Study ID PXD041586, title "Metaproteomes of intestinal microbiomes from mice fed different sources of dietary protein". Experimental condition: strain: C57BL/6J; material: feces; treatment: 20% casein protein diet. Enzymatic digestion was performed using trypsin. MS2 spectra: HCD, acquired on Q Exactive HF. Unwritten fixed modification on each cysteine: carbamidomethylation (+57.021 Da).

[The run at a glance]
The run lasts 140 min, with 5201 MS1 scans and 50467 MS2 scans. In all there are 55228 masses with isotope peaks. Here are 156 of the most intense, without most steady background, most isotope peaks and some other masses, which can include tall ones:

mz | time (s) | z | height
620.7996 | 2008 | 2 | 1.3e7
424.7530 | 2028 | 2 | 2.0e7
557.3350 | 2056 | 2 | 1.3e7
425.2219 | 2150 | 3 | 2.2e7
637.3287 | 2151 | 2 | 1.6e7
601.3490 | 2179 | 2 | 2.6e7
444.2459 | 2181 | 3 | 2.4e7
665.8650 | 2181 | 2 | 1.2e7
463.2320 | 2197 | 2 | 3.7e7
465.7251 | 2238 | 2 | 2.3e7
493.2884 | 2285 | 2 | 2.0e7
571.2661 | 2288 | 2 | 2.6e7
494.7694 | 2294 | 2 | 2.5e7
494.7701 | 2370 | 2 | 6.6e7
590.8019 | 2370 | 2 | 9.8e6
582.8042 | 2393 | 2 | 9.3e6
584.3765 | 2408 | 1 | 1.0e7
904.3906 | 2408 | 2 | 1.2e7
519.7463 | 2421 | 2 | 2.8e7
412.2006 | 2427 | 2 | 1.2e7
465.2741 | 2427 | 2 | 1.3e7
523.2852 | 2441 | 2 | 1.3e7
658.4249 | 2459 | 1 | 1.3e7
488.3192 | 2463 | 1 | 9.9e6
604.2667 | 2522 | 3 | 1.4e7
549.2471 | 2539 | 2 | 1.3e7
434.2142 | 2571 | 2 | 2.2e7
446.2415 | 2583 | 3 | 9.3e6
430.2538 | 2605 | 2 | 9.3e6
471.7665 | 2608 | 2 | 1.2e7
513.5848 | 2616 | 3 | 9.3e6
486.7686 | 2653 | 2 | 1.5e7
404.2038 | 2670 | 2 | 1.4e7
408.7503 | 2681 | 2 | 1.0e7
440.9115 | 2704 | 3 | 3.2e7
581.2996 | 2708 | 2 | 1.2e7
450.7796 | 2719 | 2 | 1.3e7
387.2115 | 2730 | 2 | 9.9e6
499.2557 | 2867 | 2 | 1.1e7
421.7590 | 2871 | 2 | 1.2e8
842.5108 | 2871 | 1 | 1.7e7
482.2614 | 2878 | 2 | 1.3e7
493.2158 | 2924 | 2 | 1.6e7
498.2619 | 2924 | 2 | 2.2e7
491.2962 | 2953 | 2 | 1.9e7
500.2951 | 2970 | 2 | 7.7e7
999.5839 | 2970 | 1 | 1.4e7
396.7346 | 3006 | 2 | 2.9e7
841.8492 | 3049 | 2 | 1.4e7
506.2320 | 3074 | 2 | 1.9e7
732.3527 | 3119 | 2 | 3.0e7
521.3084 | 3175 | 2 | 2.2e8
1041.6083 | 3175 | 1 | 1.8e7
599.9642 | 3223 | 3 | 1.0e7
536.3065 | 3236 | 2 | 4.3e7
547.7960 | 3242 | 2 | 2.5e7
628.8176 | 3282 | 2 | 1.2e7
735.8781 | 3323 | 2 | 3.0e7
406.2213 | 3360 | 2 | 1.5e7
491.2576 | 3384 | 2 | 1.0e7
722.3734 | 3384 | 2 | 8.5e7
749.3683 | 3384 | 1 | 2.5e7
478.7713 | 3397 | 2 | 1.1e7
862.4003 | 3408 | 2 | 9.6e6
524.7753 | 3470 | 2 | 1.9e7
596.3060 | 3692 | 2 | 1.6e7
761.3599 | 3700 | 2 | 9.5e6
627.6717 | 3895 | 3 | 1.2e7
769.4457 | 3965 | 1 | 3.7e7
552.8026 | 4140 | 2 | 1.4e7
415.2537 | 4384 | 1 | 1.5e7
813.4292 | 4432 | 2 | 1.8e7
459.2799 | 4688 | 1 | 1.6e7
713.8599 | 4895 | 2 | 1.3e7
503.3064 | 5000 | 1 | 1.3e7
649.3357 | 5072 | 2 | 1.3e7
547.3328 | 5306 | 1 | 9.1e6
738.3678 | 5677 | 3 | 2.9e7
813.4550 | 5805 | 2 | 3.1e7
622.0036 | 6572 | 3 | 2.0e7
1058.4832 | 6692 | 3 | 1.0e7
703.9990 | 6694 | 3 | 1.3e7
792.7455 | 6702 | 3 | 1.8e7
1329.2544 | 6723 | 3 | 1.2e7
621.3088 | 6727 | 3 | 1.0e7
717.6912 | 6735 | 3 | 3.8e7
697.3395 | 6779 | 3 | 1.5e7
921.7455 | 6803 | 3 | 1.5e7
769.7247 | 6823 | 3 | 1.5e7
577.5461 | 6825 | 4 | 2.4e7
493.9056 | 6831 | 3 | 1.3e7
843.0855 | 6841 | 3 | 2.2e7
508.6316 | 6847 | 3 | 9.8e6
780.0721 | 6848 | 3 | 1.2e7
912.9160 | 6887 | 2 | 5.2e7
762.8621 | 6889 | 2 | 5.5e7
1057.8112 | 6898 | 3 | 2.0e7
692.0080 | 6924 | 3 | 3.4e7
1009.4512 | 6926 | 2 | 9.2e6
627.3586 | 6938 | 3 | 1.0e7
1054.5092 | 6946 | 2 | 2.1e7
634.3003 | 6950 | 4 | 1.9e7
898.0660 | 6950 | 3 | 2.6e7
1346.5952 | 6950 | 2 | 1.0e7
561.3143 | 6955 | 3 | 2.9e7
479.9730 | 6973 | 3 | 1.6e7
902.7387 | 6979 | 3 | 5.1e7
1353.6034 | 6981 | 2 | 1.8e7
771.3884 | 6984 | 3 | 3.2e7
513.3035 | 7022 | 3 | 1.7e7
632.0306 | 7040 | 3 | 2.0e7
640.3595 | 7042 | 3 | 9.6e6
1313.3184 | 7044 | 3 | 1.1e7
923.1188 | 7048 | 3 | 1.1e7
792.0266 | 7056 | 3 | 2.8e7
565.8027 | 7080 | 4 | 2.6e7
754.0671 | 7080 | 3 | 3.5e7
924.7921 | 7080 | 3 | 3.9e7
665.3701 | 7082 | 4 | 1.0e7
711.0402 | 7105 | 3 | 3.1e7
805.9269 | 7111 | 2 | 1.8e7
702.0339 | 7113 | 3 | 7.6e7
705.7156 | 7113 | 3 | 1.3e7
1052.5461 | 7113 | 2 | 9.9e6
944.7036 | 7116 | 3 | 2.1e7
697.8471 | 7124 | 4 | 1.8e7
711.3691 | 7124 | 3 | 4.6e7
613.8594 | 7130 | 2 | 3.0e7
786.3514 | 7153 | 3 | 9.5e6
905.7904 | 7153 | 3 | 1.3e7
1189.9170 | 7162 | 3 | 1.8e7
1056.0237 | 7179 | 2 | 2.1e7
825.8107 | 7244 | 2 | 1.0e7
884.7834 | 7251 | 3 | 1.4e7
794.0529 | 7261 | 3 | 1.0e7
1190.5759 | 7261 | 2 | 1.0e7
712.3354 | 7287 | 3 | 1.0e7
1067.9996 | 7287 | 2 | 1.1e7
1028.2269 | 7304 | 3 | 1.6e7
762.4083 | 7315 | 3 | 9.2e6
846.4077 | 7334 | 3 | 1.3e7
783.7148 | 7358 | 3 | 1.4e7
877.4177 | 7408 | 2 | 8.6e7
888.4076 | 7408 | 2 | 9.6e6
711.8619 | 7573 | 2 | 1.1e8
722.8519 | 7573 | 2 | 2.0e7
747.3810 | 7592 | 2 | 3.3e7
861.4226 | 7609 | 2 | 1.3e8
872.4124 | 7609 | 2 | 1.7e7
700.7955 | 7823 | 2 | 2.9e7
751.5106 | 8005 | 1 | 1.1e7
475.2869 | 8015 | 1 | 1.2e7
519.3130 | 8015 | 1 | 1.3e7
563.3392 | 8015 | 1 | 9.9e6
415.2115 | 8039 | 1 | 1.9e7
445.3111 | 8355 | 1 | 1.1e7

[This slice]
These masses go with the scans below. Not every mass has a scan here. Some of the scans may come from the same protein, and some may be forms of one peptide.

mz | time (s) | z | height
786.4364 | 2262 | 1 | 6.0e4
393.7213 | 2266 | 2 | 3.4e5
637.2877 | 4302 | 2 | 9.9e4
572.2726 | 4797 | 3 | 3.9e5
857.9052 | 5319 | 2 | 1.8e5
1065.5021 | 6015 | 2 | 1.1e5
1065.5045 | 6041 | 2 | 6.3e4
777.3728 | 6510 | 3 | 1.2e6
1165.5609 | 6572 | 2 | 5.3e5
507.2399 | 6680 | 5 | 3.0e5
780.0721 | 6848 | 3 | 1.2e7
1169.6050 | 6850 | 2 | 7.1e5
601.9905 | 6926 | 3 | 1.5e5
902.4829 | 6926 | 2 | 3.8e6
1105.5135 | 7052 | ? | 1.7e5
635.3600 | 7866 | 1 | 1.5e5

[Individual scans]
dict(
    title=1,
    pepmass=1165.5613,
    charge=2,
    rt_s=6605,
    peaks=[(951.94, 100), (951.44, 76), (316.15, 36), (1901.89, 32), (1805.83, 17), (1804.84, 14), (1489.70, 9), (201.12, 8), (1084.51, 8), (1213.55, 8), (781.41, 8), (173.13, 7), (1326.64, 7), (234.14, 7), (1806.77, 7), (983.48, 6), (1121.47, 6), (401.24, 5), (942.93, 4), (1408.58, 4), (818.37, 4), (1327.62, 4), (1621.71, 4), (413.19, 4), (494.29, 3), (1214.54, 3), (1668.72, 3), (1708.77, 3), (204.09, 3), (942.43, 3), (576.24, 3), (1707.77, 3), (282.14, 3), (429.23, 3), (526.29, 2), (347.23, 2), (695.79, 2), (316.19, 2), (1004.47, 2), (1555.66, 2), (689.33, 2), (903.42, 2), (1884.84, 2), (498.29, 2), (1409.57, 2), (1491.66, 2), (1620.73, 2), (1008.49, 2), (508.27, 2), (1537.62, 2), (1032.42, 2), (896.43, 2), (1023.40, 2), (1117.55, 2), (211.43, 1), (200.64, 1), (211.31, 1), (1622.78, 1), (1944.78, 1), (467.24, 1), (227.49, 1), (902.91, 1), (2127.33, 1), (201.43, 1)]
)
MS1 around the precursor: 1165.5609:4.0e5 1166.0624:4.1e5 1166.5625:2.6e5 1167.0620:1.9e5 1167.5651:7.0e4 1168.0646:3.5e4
Peak identities: 234.14 [y_2] | 347.23 [y_3] | 494.29 [y_4] | 781.41 [y_7] | 896.43 [y_8] | 983.48 [y_9] | 1084.51 [y_10] | 1213.55 [y_11] | 1326.64 [y_12] | 1489.70 [y_13] | 1620.73 [y_14] | 1804.84 [y_16] | 902.91 [y_16++] | 1901.89 [y_17] | 951.44 [y_17++] | 201.12 [b_2] | 316.15 [b_3] | 429.23 [b_4] | 526.29 [b_5] | 1004.47 [b_9] | 1117.55 [b_10] | 1707.77 [b_16] | 1884.84 [y_17-NH3] | 942.43 [y_17-H2O++] | 942.93 [y_17-NH3++] | 508.27 [b_5-H2O] | 173.13 [a_2] | 401.24 [a_4] | 498.29 [a_5] | 282.14 [PPS internal] | 576.24 [PPSMY internal] | 689.33 [PPSMYL internal] | 903.42 [y_16++ isotope] | 951.94 [y_17++ isotope] | 1708.77 [b_16 isotope]
Top candidate: SIDLPPSMYLETSDGTEFISK [0.99]
Protein: Carbonic anhydrase 6 (Ca6, P18761, Mus musculus)

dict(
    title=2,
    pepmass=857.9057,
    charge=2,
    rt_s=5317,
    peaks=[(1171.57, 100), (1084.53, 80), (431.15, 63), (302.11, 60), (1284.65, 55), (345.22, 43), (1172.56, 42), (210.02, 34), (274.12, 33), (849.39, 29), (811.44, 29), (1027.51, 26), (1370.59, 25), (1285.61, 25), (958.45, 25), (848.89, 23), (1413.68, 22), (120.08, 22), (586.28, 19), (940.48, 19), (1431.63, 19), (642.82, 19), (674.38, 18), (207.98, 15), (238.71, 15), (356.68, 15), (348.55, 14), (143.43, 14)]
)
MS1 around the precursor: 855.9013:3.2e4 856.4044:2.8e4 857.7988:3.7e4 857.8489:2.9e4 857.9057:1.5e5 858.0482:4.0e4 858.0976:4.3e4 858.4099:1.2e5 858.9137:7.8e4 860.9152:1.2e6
Peak identities: 345.22 [y_3] | 674.38 [y_6] | 811.44 [y_7] | 940.48 [y_8] | 1027.51 [y_9] | 1084.53 [y_10] | 1171.57 [y_11] | 586.28 [y_11++] | 1284.65 [y_12] | 642.82 [y_12++] | 1413.68 [y_13] | 302.11 [b_2] | 431.15 [b_3] | 1370.59 [b_12] | 274.12 [a_2] | 848.89 [precursor-H2O++] | 849.39 [precursor-NH3++]
Top candidate: DWELSGSEHTIDGIR [0.99]
Protein: Carbonic anhydrase 6 (Ca6, P18761, Mus musculus)

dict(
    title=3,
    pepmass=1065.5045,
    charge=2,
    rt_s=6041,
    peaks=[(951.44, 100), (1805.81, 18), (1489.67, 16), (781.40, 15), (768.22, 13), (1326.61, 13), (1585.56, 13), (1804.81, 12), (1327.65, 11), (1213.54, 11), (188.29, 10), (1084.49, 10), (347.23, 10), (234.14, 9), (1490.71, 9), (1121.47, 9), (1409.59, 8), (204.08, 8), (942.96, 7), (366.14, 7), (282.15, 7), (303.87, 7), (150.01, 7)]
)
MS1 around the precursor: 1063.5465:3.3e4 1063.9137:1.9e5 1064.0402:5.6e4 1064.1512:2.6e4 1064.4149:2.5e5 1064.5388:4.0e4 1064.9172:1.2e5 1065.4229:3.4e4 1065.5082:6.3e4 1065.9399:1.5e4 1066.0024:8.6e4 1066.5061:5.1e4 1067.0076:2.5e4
Relative to scan 1, the neutral mass is about 200.11 Da lighter. The peaks in common include scan 1's y_2, y_3, y_7, y_11, y_16 and y_17++.
Peak identities: 234.14 [y_2] | 347.23 [y_3] | 781.40 [y_7] | 1213.54 [y_11] | 1804.81 [y_16] | 951.44 [y_17++] | 1805.81 [y_16 isotope]
Top candidate: DLPPSMYLETSDGTEFISK [0.90]
Protein: Carbonic anhydrase 6 (Ca6, P18761, Mus musculus)

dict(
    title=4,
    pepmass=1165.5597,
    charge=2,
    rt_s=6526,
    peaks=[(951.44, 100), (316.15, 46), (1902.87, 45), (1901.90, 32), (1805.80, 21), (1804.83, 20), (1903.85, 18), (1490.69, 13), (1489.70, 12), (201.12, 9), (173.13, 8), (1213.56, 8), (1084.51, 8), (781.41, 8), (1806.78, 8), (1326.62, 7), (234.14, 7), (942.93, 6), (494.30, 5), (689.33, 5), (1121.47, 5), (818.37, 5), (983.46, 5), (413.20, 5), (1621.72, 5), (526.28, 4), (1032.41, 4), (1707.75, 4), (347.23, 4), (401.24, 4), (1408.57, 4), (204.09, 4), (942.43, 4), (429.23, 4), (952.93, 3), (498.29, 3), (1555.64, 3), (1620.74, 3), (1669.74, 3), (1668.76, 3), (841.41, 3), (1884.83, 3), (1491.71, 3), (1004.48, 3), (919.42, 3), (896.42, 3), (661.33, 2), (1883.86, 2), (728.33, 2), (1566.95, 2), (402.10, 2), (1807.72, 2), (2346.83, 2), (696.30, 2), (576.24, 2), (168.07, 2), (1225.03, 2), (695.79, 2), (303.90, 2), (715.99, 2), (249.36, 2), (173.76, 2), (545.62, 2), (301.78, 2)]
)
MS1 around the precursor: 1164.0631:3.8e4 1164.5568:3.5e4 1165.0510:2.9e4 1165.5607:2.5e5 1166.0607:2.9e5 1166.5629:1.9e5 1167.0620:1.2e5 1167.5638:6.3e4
The same precursor as scan 1. Shared peaks include that scan's y_10, y_11, y_12, y_13, y_14, y_16, y_17 and y_17++.
Peak identities: 234.14 [y_2] | 347.23 [y_3] | 494.30 [y_4] | 781.41 [y_7] | 896.42 [y_8] | 983.46 [y_9] | 1084.51 [y_10] | 1213.56 [y_11] | 1326.62 [y_12] | 1489.70 [y_13] | 1620.74 [y_14] | 1804.83 [y_16] | 1901.90 [y_17] | 951.44 [y_17++] | 201.12 [b_2] | 316.15 [b_3] | 429.23 [b_4] | 526.28 [b_5] | 841.41 [b_8] | 1004.48 [b_9] | 1707.75 [b_16] | 1883.86 [y_17-H2O] | 1884.83 [y_17-NH3] | 942.43 [y_17-H2O++] | 942.93 [y_17-NH3++] | 173.13 [a_2] | 401.24 [a_4] | 498.29 [a_5] | 576.24 [PPSMY internal] | 689.33 [PPSMYL internal]
Top candidate: SIDLPPSMYLETSDGTEFISK [0.99]
Protein: Carbonic anhydrase 6 (Ca6, P18761, Mus musculus)

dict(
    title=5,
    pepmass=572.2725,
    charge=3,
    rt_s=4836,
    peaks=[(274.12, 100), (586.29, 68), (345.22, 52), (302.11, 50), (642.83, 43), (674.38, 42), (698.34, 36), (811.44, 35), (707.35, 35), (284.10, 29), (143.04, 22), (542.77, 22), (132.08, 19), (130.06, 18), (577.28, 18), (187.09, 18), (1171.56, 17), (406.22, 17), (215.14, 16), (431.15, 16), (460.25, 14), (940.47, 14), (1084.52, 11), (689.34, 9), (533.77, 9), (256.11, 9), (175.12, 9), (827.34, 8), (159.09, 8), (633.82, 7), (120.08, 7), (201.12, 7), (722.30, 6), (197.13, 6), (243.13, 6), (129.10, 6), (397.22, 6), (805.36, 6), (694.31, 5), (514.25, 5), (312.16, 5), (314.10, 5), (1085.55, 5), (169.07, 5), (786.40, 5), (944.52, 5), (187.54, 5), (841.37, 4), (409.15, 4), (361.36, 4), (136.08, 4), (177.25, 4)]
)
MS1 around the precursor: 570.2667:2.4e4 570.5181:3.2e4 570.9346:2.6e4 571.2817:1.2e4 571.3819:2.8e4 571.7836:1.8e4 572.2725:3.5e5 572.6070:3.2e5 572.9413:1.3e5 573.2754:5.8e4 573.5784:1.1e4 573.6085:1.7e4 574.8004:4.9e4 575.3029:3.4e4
The same neutral mass as scan 2, at another charge, but 8 min earlier. The peaks in common include that scan's b_3, y_3, y_6, y_7, y_10, y_11, y_11++ and y_12++.
Peak identities: 175.12 [y_1] | 345.22 [y_3] | 460.25 [y_4] | 674.38 [y_6] | 811.44 [y_7] | 406.22 [y_7++] | 1084.52 [y_10] | 542.77 [y_10++] | 1171.56 [y_11] | 586.29 [y_11++] | 642.83 [y_12++] | 707.35 [y_13++] | 302.11 [b_2] | 431.15 [b_3] | 397.22 [y_7-H2O++] | 533.77 [y_10-H2O++] | 577.28 [y_11-H2O++] | 633.82 [y_12-H2O++] | 698.34 [y_13-H2O++] | 284.10 [b_2-H2O] | 274.12 [a_2] | 197.13 [TI-H2O internal] | 201.12 [LS internal] | 215.14 [TI internal] | 243.13 [EL internal] | 159.09 [immonium W]
Top candidate: DWELSGSEHTIDGIR [0.99]
Protein: Carbonic anhydrase 6 (Ca6, P18761, Mus musculus)

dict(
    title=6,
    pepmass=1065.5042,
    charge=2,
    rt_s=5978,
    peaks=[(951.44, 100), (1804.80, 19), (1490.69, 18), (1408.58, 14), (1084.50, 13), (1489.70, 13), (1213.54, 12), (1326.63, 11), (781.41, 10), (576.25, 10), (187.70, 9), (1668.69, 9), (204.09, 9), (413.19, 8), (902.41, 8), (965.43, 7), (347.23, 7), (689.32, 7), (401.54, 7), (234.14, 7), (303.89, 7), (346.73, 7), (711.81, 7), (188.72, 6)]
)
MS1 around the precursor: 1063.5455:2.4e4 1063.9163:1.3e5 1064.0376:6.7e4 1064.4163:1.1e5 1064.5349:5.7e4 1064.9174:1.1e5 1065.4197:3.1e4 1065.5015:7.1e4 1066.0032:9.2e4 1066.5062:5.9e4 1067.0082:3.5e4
The same precursor as scan 3. The peaks in common include that scan's y_2, y_3, y_7, y_11, y_16 and y_17++.
Peak identities: 234.14 [y_2] | 347.23 [y_3] | 781.41 [y_7] | 1084.50 [y_10] | 1213.54 [y_11] | 1326.63 [y_12] | 1489.70 [y_13] | 1804.80 [y_16] | 951.44 [y_17++] | 1490.69 [y_13 isotope]
Top candidate: DLPPSMYLETSDGTEFISK [0.99]
Protein: Carbonic anhydrase 6 (Ca6, P18761, Mus musculus)

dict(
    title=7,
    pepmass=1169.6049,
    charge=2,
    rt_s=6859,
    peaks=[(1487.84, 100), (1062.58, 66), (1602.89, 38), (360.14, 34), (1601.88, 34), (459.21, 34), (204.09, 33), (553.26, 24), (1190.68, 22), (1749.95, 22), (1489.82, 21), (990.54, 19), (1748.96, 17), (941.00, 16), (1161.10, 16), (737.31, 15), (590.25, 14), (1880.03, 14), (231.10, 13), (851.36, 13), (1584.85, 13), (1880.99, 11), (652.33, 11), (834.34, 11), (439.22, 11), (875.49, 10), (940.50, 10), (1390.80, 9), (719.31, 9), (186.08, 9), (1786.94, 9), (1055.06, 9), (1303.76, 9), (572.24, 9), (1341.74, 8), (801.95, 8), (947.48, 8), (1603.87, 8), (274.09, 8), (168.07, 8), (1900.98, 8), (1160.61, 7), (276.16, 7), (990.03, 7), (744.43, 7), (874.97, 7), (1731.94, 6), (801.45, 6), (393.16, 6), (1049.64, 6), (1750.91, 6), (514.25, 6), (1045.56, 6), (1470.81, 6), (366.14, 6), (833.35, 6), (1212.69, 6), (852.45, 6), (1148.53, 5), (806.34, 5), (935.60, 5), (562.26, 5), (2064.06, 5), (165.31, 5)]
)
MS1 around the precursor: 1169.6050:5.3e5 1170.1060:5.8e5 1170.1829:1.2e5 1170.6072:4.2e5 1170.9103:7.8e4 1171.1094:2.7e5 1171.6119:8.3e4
Peak identities: 276.16 [y_2] | 439.22 [y_3] | 553.26 [y_4] | 652.33 [y_5] | 852.45 [y_7] | 1062.58 [y_9] | 1190.68 [y_10] | 1303.76 [y_11] | 1390.80 [y_12] | 1487.84 [y_13] | 744.43 [y_13++] | 1601.88 [y_14] | 801.45 [y_14++] | 1748.96 [y_15] | 874.97 [y_15++] | 1880.03 [y_16] | 940.50 [y_16++] | 990.03 [y_17++] | 231.10 [b_2] | 360.14 [b_3] | 459.21 [b_4] | 590.25 [b_5] | 737.31 [b_6] | 851.36 [b_7] | 1148.53 [b_10] | 1045.56 [y_9-NH3] | 1470.81 [y_13-NH3] | 1584.85 [y_14-NH3] | 1731.94 [y_15-NH3] | 572.24 [b_5-H2O] | 719.31 [b_6-H2O] | 833.35 [b_7-H2O] | 834.34 [b_7-NH3] | 562.26 [a_5] | 1160.61 [precursor-H2O++] | 1161.10 [precursor-NH3++] | 393.16 [MFN internal] | 801.95 [y_14++ isotope] | 941.00 [y_16++ isotope] | 1602.89 [y_14 isotope]
Top candidate: TEEVMFNPSLKPLSLVNYEK [0.99]
Protein: Carbonic anhydrase 6 (Ca6, P18761, Mus musculus)

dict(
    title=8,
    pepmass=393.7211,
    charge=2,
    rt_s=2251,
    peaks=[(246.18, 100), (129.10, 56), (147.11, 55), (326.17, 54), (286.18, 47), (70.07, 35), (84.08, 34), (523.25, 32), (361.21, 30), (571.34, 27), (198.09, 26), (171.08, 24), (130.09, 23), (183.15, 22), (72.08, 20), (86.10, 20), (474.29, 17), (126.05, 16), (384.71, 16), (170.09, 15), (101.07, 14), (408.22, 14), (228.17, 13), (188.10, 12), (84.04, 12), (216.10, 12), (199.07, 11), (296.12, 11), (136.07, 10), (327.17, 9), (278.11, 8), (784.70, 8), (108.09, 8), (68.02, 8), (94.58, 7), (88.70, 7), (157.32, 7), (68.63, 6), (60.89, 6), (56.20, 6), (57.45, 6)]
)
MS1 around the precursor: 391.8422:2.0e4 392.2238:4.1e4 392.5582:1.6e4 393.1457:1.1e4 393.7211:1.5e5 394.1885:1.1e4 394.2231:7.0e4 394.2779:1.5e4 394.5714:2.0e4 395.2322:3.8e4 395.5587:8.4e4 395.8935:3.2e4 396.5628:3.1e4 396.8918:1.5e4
Peak identities: 147.11 [y_1] | 246.18 [y_2] | 361.21 [y_3] | 474.29 [y_4] | 571.34 [y_5] | 286.18 [y_5++] | 216.10 [b_2] | 129.10 [y_1-H2O] | 130.09 [y_1-NH3] | 228.17 [y_2-H2O] | 198.09 [b_2-H2O] | 199.07 [b_2-NH3] | 296.12 [b_3-NH3] | 408.22 [b_4-H2O] | 523.25 [b_5-H2O] | 101.07 [a_1] | 188.10 [a_2] | 384.71 [precursor-H2O++] | 326.17 [PID internal] | 70.07 [immonium P] | 72.08 [immonium V] | 84.04 [immonium Q-NH3] | 84.08 [immonium K-NH3] | 86.10 [immonium L/I]
Top candidate: QSPIDVK [0.99]
Protein: Carbonic anhydrase 6 (Ca6, P18761, Mus musculus)

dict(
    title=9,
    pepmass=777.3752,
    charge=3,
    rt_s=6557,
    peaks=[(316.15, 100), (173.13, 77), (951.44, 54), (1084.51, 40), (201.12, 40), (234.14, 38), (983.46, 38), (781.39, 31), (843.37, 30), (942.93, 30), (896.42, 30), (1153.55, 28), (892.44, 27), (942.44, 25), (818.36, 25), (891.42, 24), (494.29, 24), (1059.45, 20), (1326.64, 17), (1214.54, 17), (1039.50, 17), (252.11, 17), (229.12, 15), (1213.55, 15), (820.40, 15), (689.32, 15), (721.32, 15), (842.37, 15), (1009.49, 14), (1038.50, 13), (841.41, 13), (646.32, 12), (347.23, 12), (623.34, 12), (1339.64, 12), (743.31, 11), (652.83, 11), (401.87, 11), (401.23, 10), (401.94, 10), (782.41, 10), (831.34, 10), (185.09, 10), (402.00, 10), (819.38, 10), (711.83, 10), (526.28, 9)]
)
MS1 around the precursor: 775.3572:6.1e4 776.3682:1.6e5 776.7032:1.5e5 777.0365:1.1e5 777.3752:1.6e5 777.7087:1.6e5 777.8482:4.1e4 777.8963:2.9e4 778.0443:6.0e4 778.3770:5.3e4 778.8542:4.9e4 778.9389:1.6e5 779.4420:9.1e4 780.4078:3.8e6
The same neutral mass as scan 4, at another charge. The peaks in common include that scan's y_3, y_4, y_8, y_9, y_10, y_11, y_12 and y_17++.
Peak identities: 234.14 [y_2] | 347.23 [y_3] | 494.29 [y_4] | 896.42 [y_8] | 983.46 [y_9] | 1084.51 [y_10] | 1213.55 [y_11] | 1326.64 [y_12] | 951.44 [y_17++] | 201.12 [b_2] | 316.15 [b_3] | 526.28 [b_5] | 623.34 [b_6] | 841.41 [b_8] | 942.44 [y_17-H2O++] | 942.93 [y_17-NH3++] | 173.13 [a_2] | 185.09 [PS internal] | 229.12 [ID internal] | 721.32 [PSMYLE internal] | 1214.54 [y_11 isotope]
Top candidate: SIDLPPSMYLETSDGTEFISK [0.99]
Protein: Carbonic anhydrase 6 (Ca6, P18761, Mus musculus)

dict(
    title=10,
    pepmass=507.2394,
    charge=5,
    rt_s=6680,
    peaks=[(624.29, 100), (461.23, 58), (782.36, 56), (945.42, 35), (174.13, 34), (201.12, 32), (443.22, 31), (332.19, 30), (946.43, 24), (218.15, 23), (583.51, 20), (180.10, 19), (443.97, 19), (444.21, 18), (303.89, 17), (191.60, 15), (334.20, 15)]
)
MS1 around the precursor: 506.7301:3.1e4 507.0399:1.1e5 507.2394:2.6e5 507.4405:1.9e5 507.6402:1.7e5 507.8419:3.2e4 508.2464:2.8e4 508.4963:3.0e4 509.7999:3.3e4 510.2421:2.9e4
Peak identities: 218.15 [y_2] | 332.19 [y_3] | 461.23 [y_4] | 624.29 [y_5] | 782.36 [y_7] | 945.42 [y_8] | 201.12 [b_2] | 443.22 [y_4-H2O] | 444.21 [y_4-NH3]
Top candidate: SIM[+15.9949]EAHFVHFNKEYGTYENAK isolated at M+1 [0.85]; something unlisted [0.15]
Protein: Carbonic anhydrase 6 (Ca6, P18761, Mus musculus)

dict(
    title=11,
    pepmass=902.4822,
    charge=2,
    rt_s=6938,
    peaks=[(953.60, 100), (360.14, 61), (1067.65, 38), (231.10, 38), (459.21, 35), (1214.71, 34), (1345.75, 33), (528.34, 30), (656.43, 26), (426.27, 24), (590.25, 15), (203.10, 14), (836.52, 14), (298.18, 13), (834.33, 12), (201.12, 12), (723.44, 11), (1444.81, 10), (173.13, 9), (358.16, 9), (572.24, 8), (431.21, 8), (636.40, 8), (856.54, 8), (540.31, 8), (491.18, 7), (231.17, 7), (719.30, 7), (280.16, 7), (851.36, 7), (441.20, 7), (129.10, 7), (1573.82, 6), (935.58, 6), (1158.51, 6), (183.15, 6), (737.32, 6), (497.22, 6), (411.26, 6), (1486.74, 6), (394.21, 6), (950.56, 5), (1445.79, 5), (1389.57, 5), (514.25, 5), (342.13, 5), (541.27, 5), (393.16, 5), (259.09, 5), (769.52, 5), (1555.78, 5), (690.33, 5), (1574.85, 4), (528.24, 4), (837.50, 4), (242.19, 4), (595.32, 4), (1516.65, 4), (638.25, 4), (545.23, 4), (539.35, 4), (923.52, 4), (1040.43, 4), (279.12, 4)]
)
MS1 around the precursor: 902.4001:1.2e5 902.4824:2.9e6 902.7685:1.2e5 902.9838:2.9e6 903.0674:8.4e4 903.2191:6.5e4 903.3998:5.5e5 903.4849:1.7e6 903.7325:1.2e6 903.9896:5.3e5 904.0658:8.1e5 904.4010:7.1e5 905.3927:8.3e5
Relative to scan 7, the neutral mass is about 534.25 Da lighter. Recurring here: scan 7's b_2, b_3, b_4, b_5, b_6 and b_7. Shifted by that mass: that scan's y_9 to 528.34 (y_5 here), y_10 to 656.43 (y_6 here), y_11 to 769.52 (y_7 here), y_12 to 856.54 (y_8 here), y_13 to 953.60 (y_9 here).
Peak identities: 231.17 [y_2] | 528.34 [y_5] | 656.43 [y_6] | 769.52 [y_7] | 856.54 [y_8] | 953.60 [y_9] | 1067.65 [y_10] | 1214.71 [y_11] | 1345.75 [y_12] | 1444.81 [y_13] | 231.10 [b_2] | 360.14 [b_3] | 459.21 [b_4] | 590.25 [b_5] | 737.32 [b_6] | 851.36 [b_7] | 1486.74 [b_13] | 935.58 [y_9-H2O] | 342.13 [b_3-H2O] | 441.20 [b_4-H2O] | 572.24 [b_5-H2O] | 719.30 [b_6-H2O] | 834.33 [b_7-NH3] | 1555.78 [b_14-H2O] | 203.10 [a_2] | 431.21 [a_4] | 173.13 [SL-CO internal] | 201.12 [SL internal] | 242.19 [LK internal] | 259.09 [EE internal] | 279.12 [MF internal] | 280.16 [PSL-H2O internal] | 298.18 [PSL internal] | 358.16 [EEV internal] | 393.16 [MFN internal] | 411.26 [PLSL internal] | 426.27 [PSLK internal] | 636.40 [PSLKPL internal]
Top candidate: TEEVMFNPSLKPLSLV [0.99]
Protein: Carbonic anhydrase 6 (Ca6, P18761, Mus musculus)

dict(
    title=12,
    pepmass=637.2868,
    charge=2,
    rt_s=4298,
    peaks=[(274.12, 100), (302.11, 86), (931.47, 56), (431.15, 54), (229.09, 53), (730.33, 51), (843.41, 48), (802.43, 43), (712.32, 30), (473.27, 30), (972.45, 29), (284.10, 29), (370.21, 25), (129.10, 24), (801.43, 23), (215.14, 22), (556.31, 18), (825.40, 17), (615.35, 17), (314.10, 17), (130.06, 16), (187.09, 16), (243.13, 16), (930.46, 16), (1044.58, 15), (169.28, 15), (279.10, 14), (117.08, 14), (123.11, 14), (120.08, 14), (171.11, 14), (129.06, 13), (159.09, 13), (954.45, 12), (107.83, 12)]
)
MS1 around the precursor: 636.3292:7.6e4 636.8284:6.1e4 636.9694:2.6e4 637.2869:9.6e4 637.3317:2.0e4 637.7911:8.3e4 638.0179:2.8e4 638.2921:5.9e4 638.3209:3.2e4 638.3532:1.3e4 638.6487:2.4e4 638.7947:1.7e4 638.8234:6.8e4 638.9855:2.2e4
Compared with scan 5, this peptide measures about 441.24 Da lighter. Recurring here: that scan's b_2 and b_3. Shifted by that mass: scan 5's y_7 to 370.21 (y_3 here), y_11 to 730.33 (y_7 here).
Peak identities: 370.21 [y_3] | 730.33 [y_7] | 843.41 [y_8] | 972.45 [y_9] | 302.11 [b_2] | 431.15 [b_3] | 215.14 [y_2-H2O] | 712.32 [y_7-H2O] | 825.40 [y_8-H2O] | 954.45 [y_9-H2O] | 284.10 [b_2-H2O] | 274.12 [a_2] | 243.13 [EL internal] | 159.09 [immonium W]
Top candidate: DWELSGSEHTI [0.80]; something unlisted [0.20]
Protein: Carbonic anhydrase 6 (Ca6, P18761, Mus musculus), if the peptide is right

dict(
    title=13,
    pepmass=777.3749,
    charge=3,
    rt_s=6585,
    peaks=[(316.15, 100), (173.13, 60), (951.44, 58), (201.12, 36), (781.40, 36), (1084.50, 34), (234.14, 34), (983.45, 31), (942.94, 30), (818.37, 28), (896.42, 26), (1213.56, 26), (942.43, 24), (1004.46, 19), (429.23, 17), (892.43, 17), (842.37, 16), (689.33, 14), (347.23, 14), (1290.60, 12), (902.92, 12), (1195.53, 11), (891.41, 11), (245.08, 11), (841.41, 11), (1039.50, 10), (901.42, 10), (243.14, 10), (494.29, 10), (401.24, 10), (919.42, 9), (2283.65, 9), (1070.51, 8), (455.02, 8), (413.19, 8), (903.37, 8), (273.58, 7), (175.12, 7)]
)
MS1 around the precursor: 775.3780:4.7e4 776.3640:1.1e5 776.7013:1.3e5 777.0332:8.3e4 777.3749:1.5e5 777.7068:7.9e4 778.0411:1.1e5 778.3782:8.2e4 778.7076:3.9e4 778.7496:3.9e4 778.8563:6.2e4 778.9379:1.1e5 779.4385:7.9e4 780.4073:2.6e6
The same precursor as scan 9 and at about the same time. Recurring here: that scan's y_2, y_3, y_4, y_8, y_9, y_10, y_11 and y_17++.
Peak identities: 234.14 [y_2] | 347.23 [y_3] | 494.29 [y_4] | 781.40 [y_7] | 896.42 [y_8] | 983.45 [y_9] | 1084.50 [y_10] | 1213.56 [y_11] | 902.92 [y_16++] | 951.44 [y_17++] | 201.12 [b_2] | 316.15 [b_3] | 429.23 [b_4] | 841.41 [b_8] | 1004.46 [b_9] | 1195.53 [y_11-H2O] | 942.43 [y_17-H2O++] | 942.94 [y_17-NH3++] | 173.13 [a_2] | 401.24 [a_4] | 689.33 [PPSMYL internal]
Top candidate: SIDLPPSMYLETSDGTEFISK [0.99]
Protein: Carbonic anhydrase 6 (Ca6, P18761, Mus musculus)

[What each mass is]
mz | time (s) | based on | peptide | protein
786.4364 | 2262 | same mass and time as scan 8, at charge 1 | QSPIDVK | Ca6
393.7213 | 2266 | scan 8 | QSPIDVK | Ca6
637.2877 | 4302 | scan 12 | DWELSGSEHTI (uncertain) | Ca6, if the peptide is right
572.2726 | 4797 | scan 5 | DWELSGSEHTIDGIR | Ca6
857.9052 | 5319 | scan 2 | DWELSGSEHTIDGIR | Ca6
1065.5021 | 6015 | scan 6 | DLPPSMYLETSDGTEFISK | Ca6
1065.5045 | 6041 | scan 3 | DLPPSMYLETSDGTEFISK | Ca6
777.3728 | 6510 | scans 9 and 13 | SIDLPPSMYLETSDGTEFISK | Ca6
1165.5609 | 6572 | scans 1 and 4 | SIDLPPSMYLETSDGTEFISK | Ca6
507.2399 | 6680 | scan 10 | SIM[+15.9949]EAHFVHFNKEYGTYENAK isolated at M+1 | Ca6
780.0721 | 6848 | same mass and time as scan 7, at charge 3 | TEEVMFNPSLKPLSLVNYEK | Ca6
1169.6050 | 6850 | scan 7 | TEEVMFNPSLKPLSLVNYEK | Ca6
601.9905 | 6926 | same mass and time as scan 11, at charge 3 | TEEVMFNPSLKPLSLV | Ca6
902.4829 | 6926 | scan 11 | TEEVMFNPSLKPLSLV | Ca6
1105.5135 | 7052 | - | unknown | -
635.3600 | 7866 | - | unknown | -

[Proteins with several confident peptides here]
- Scans 1, 2, 3, 4, 5, 6, 7, 8, 9, 10, 11 and 13: 7 peptides of Carbonic anhydrase 6 (Ca6, P18761, Mus musculus). These scans cover residues 46-72, 87-107 and 117-152 of its 317 residues. Scan 12 may belong here too.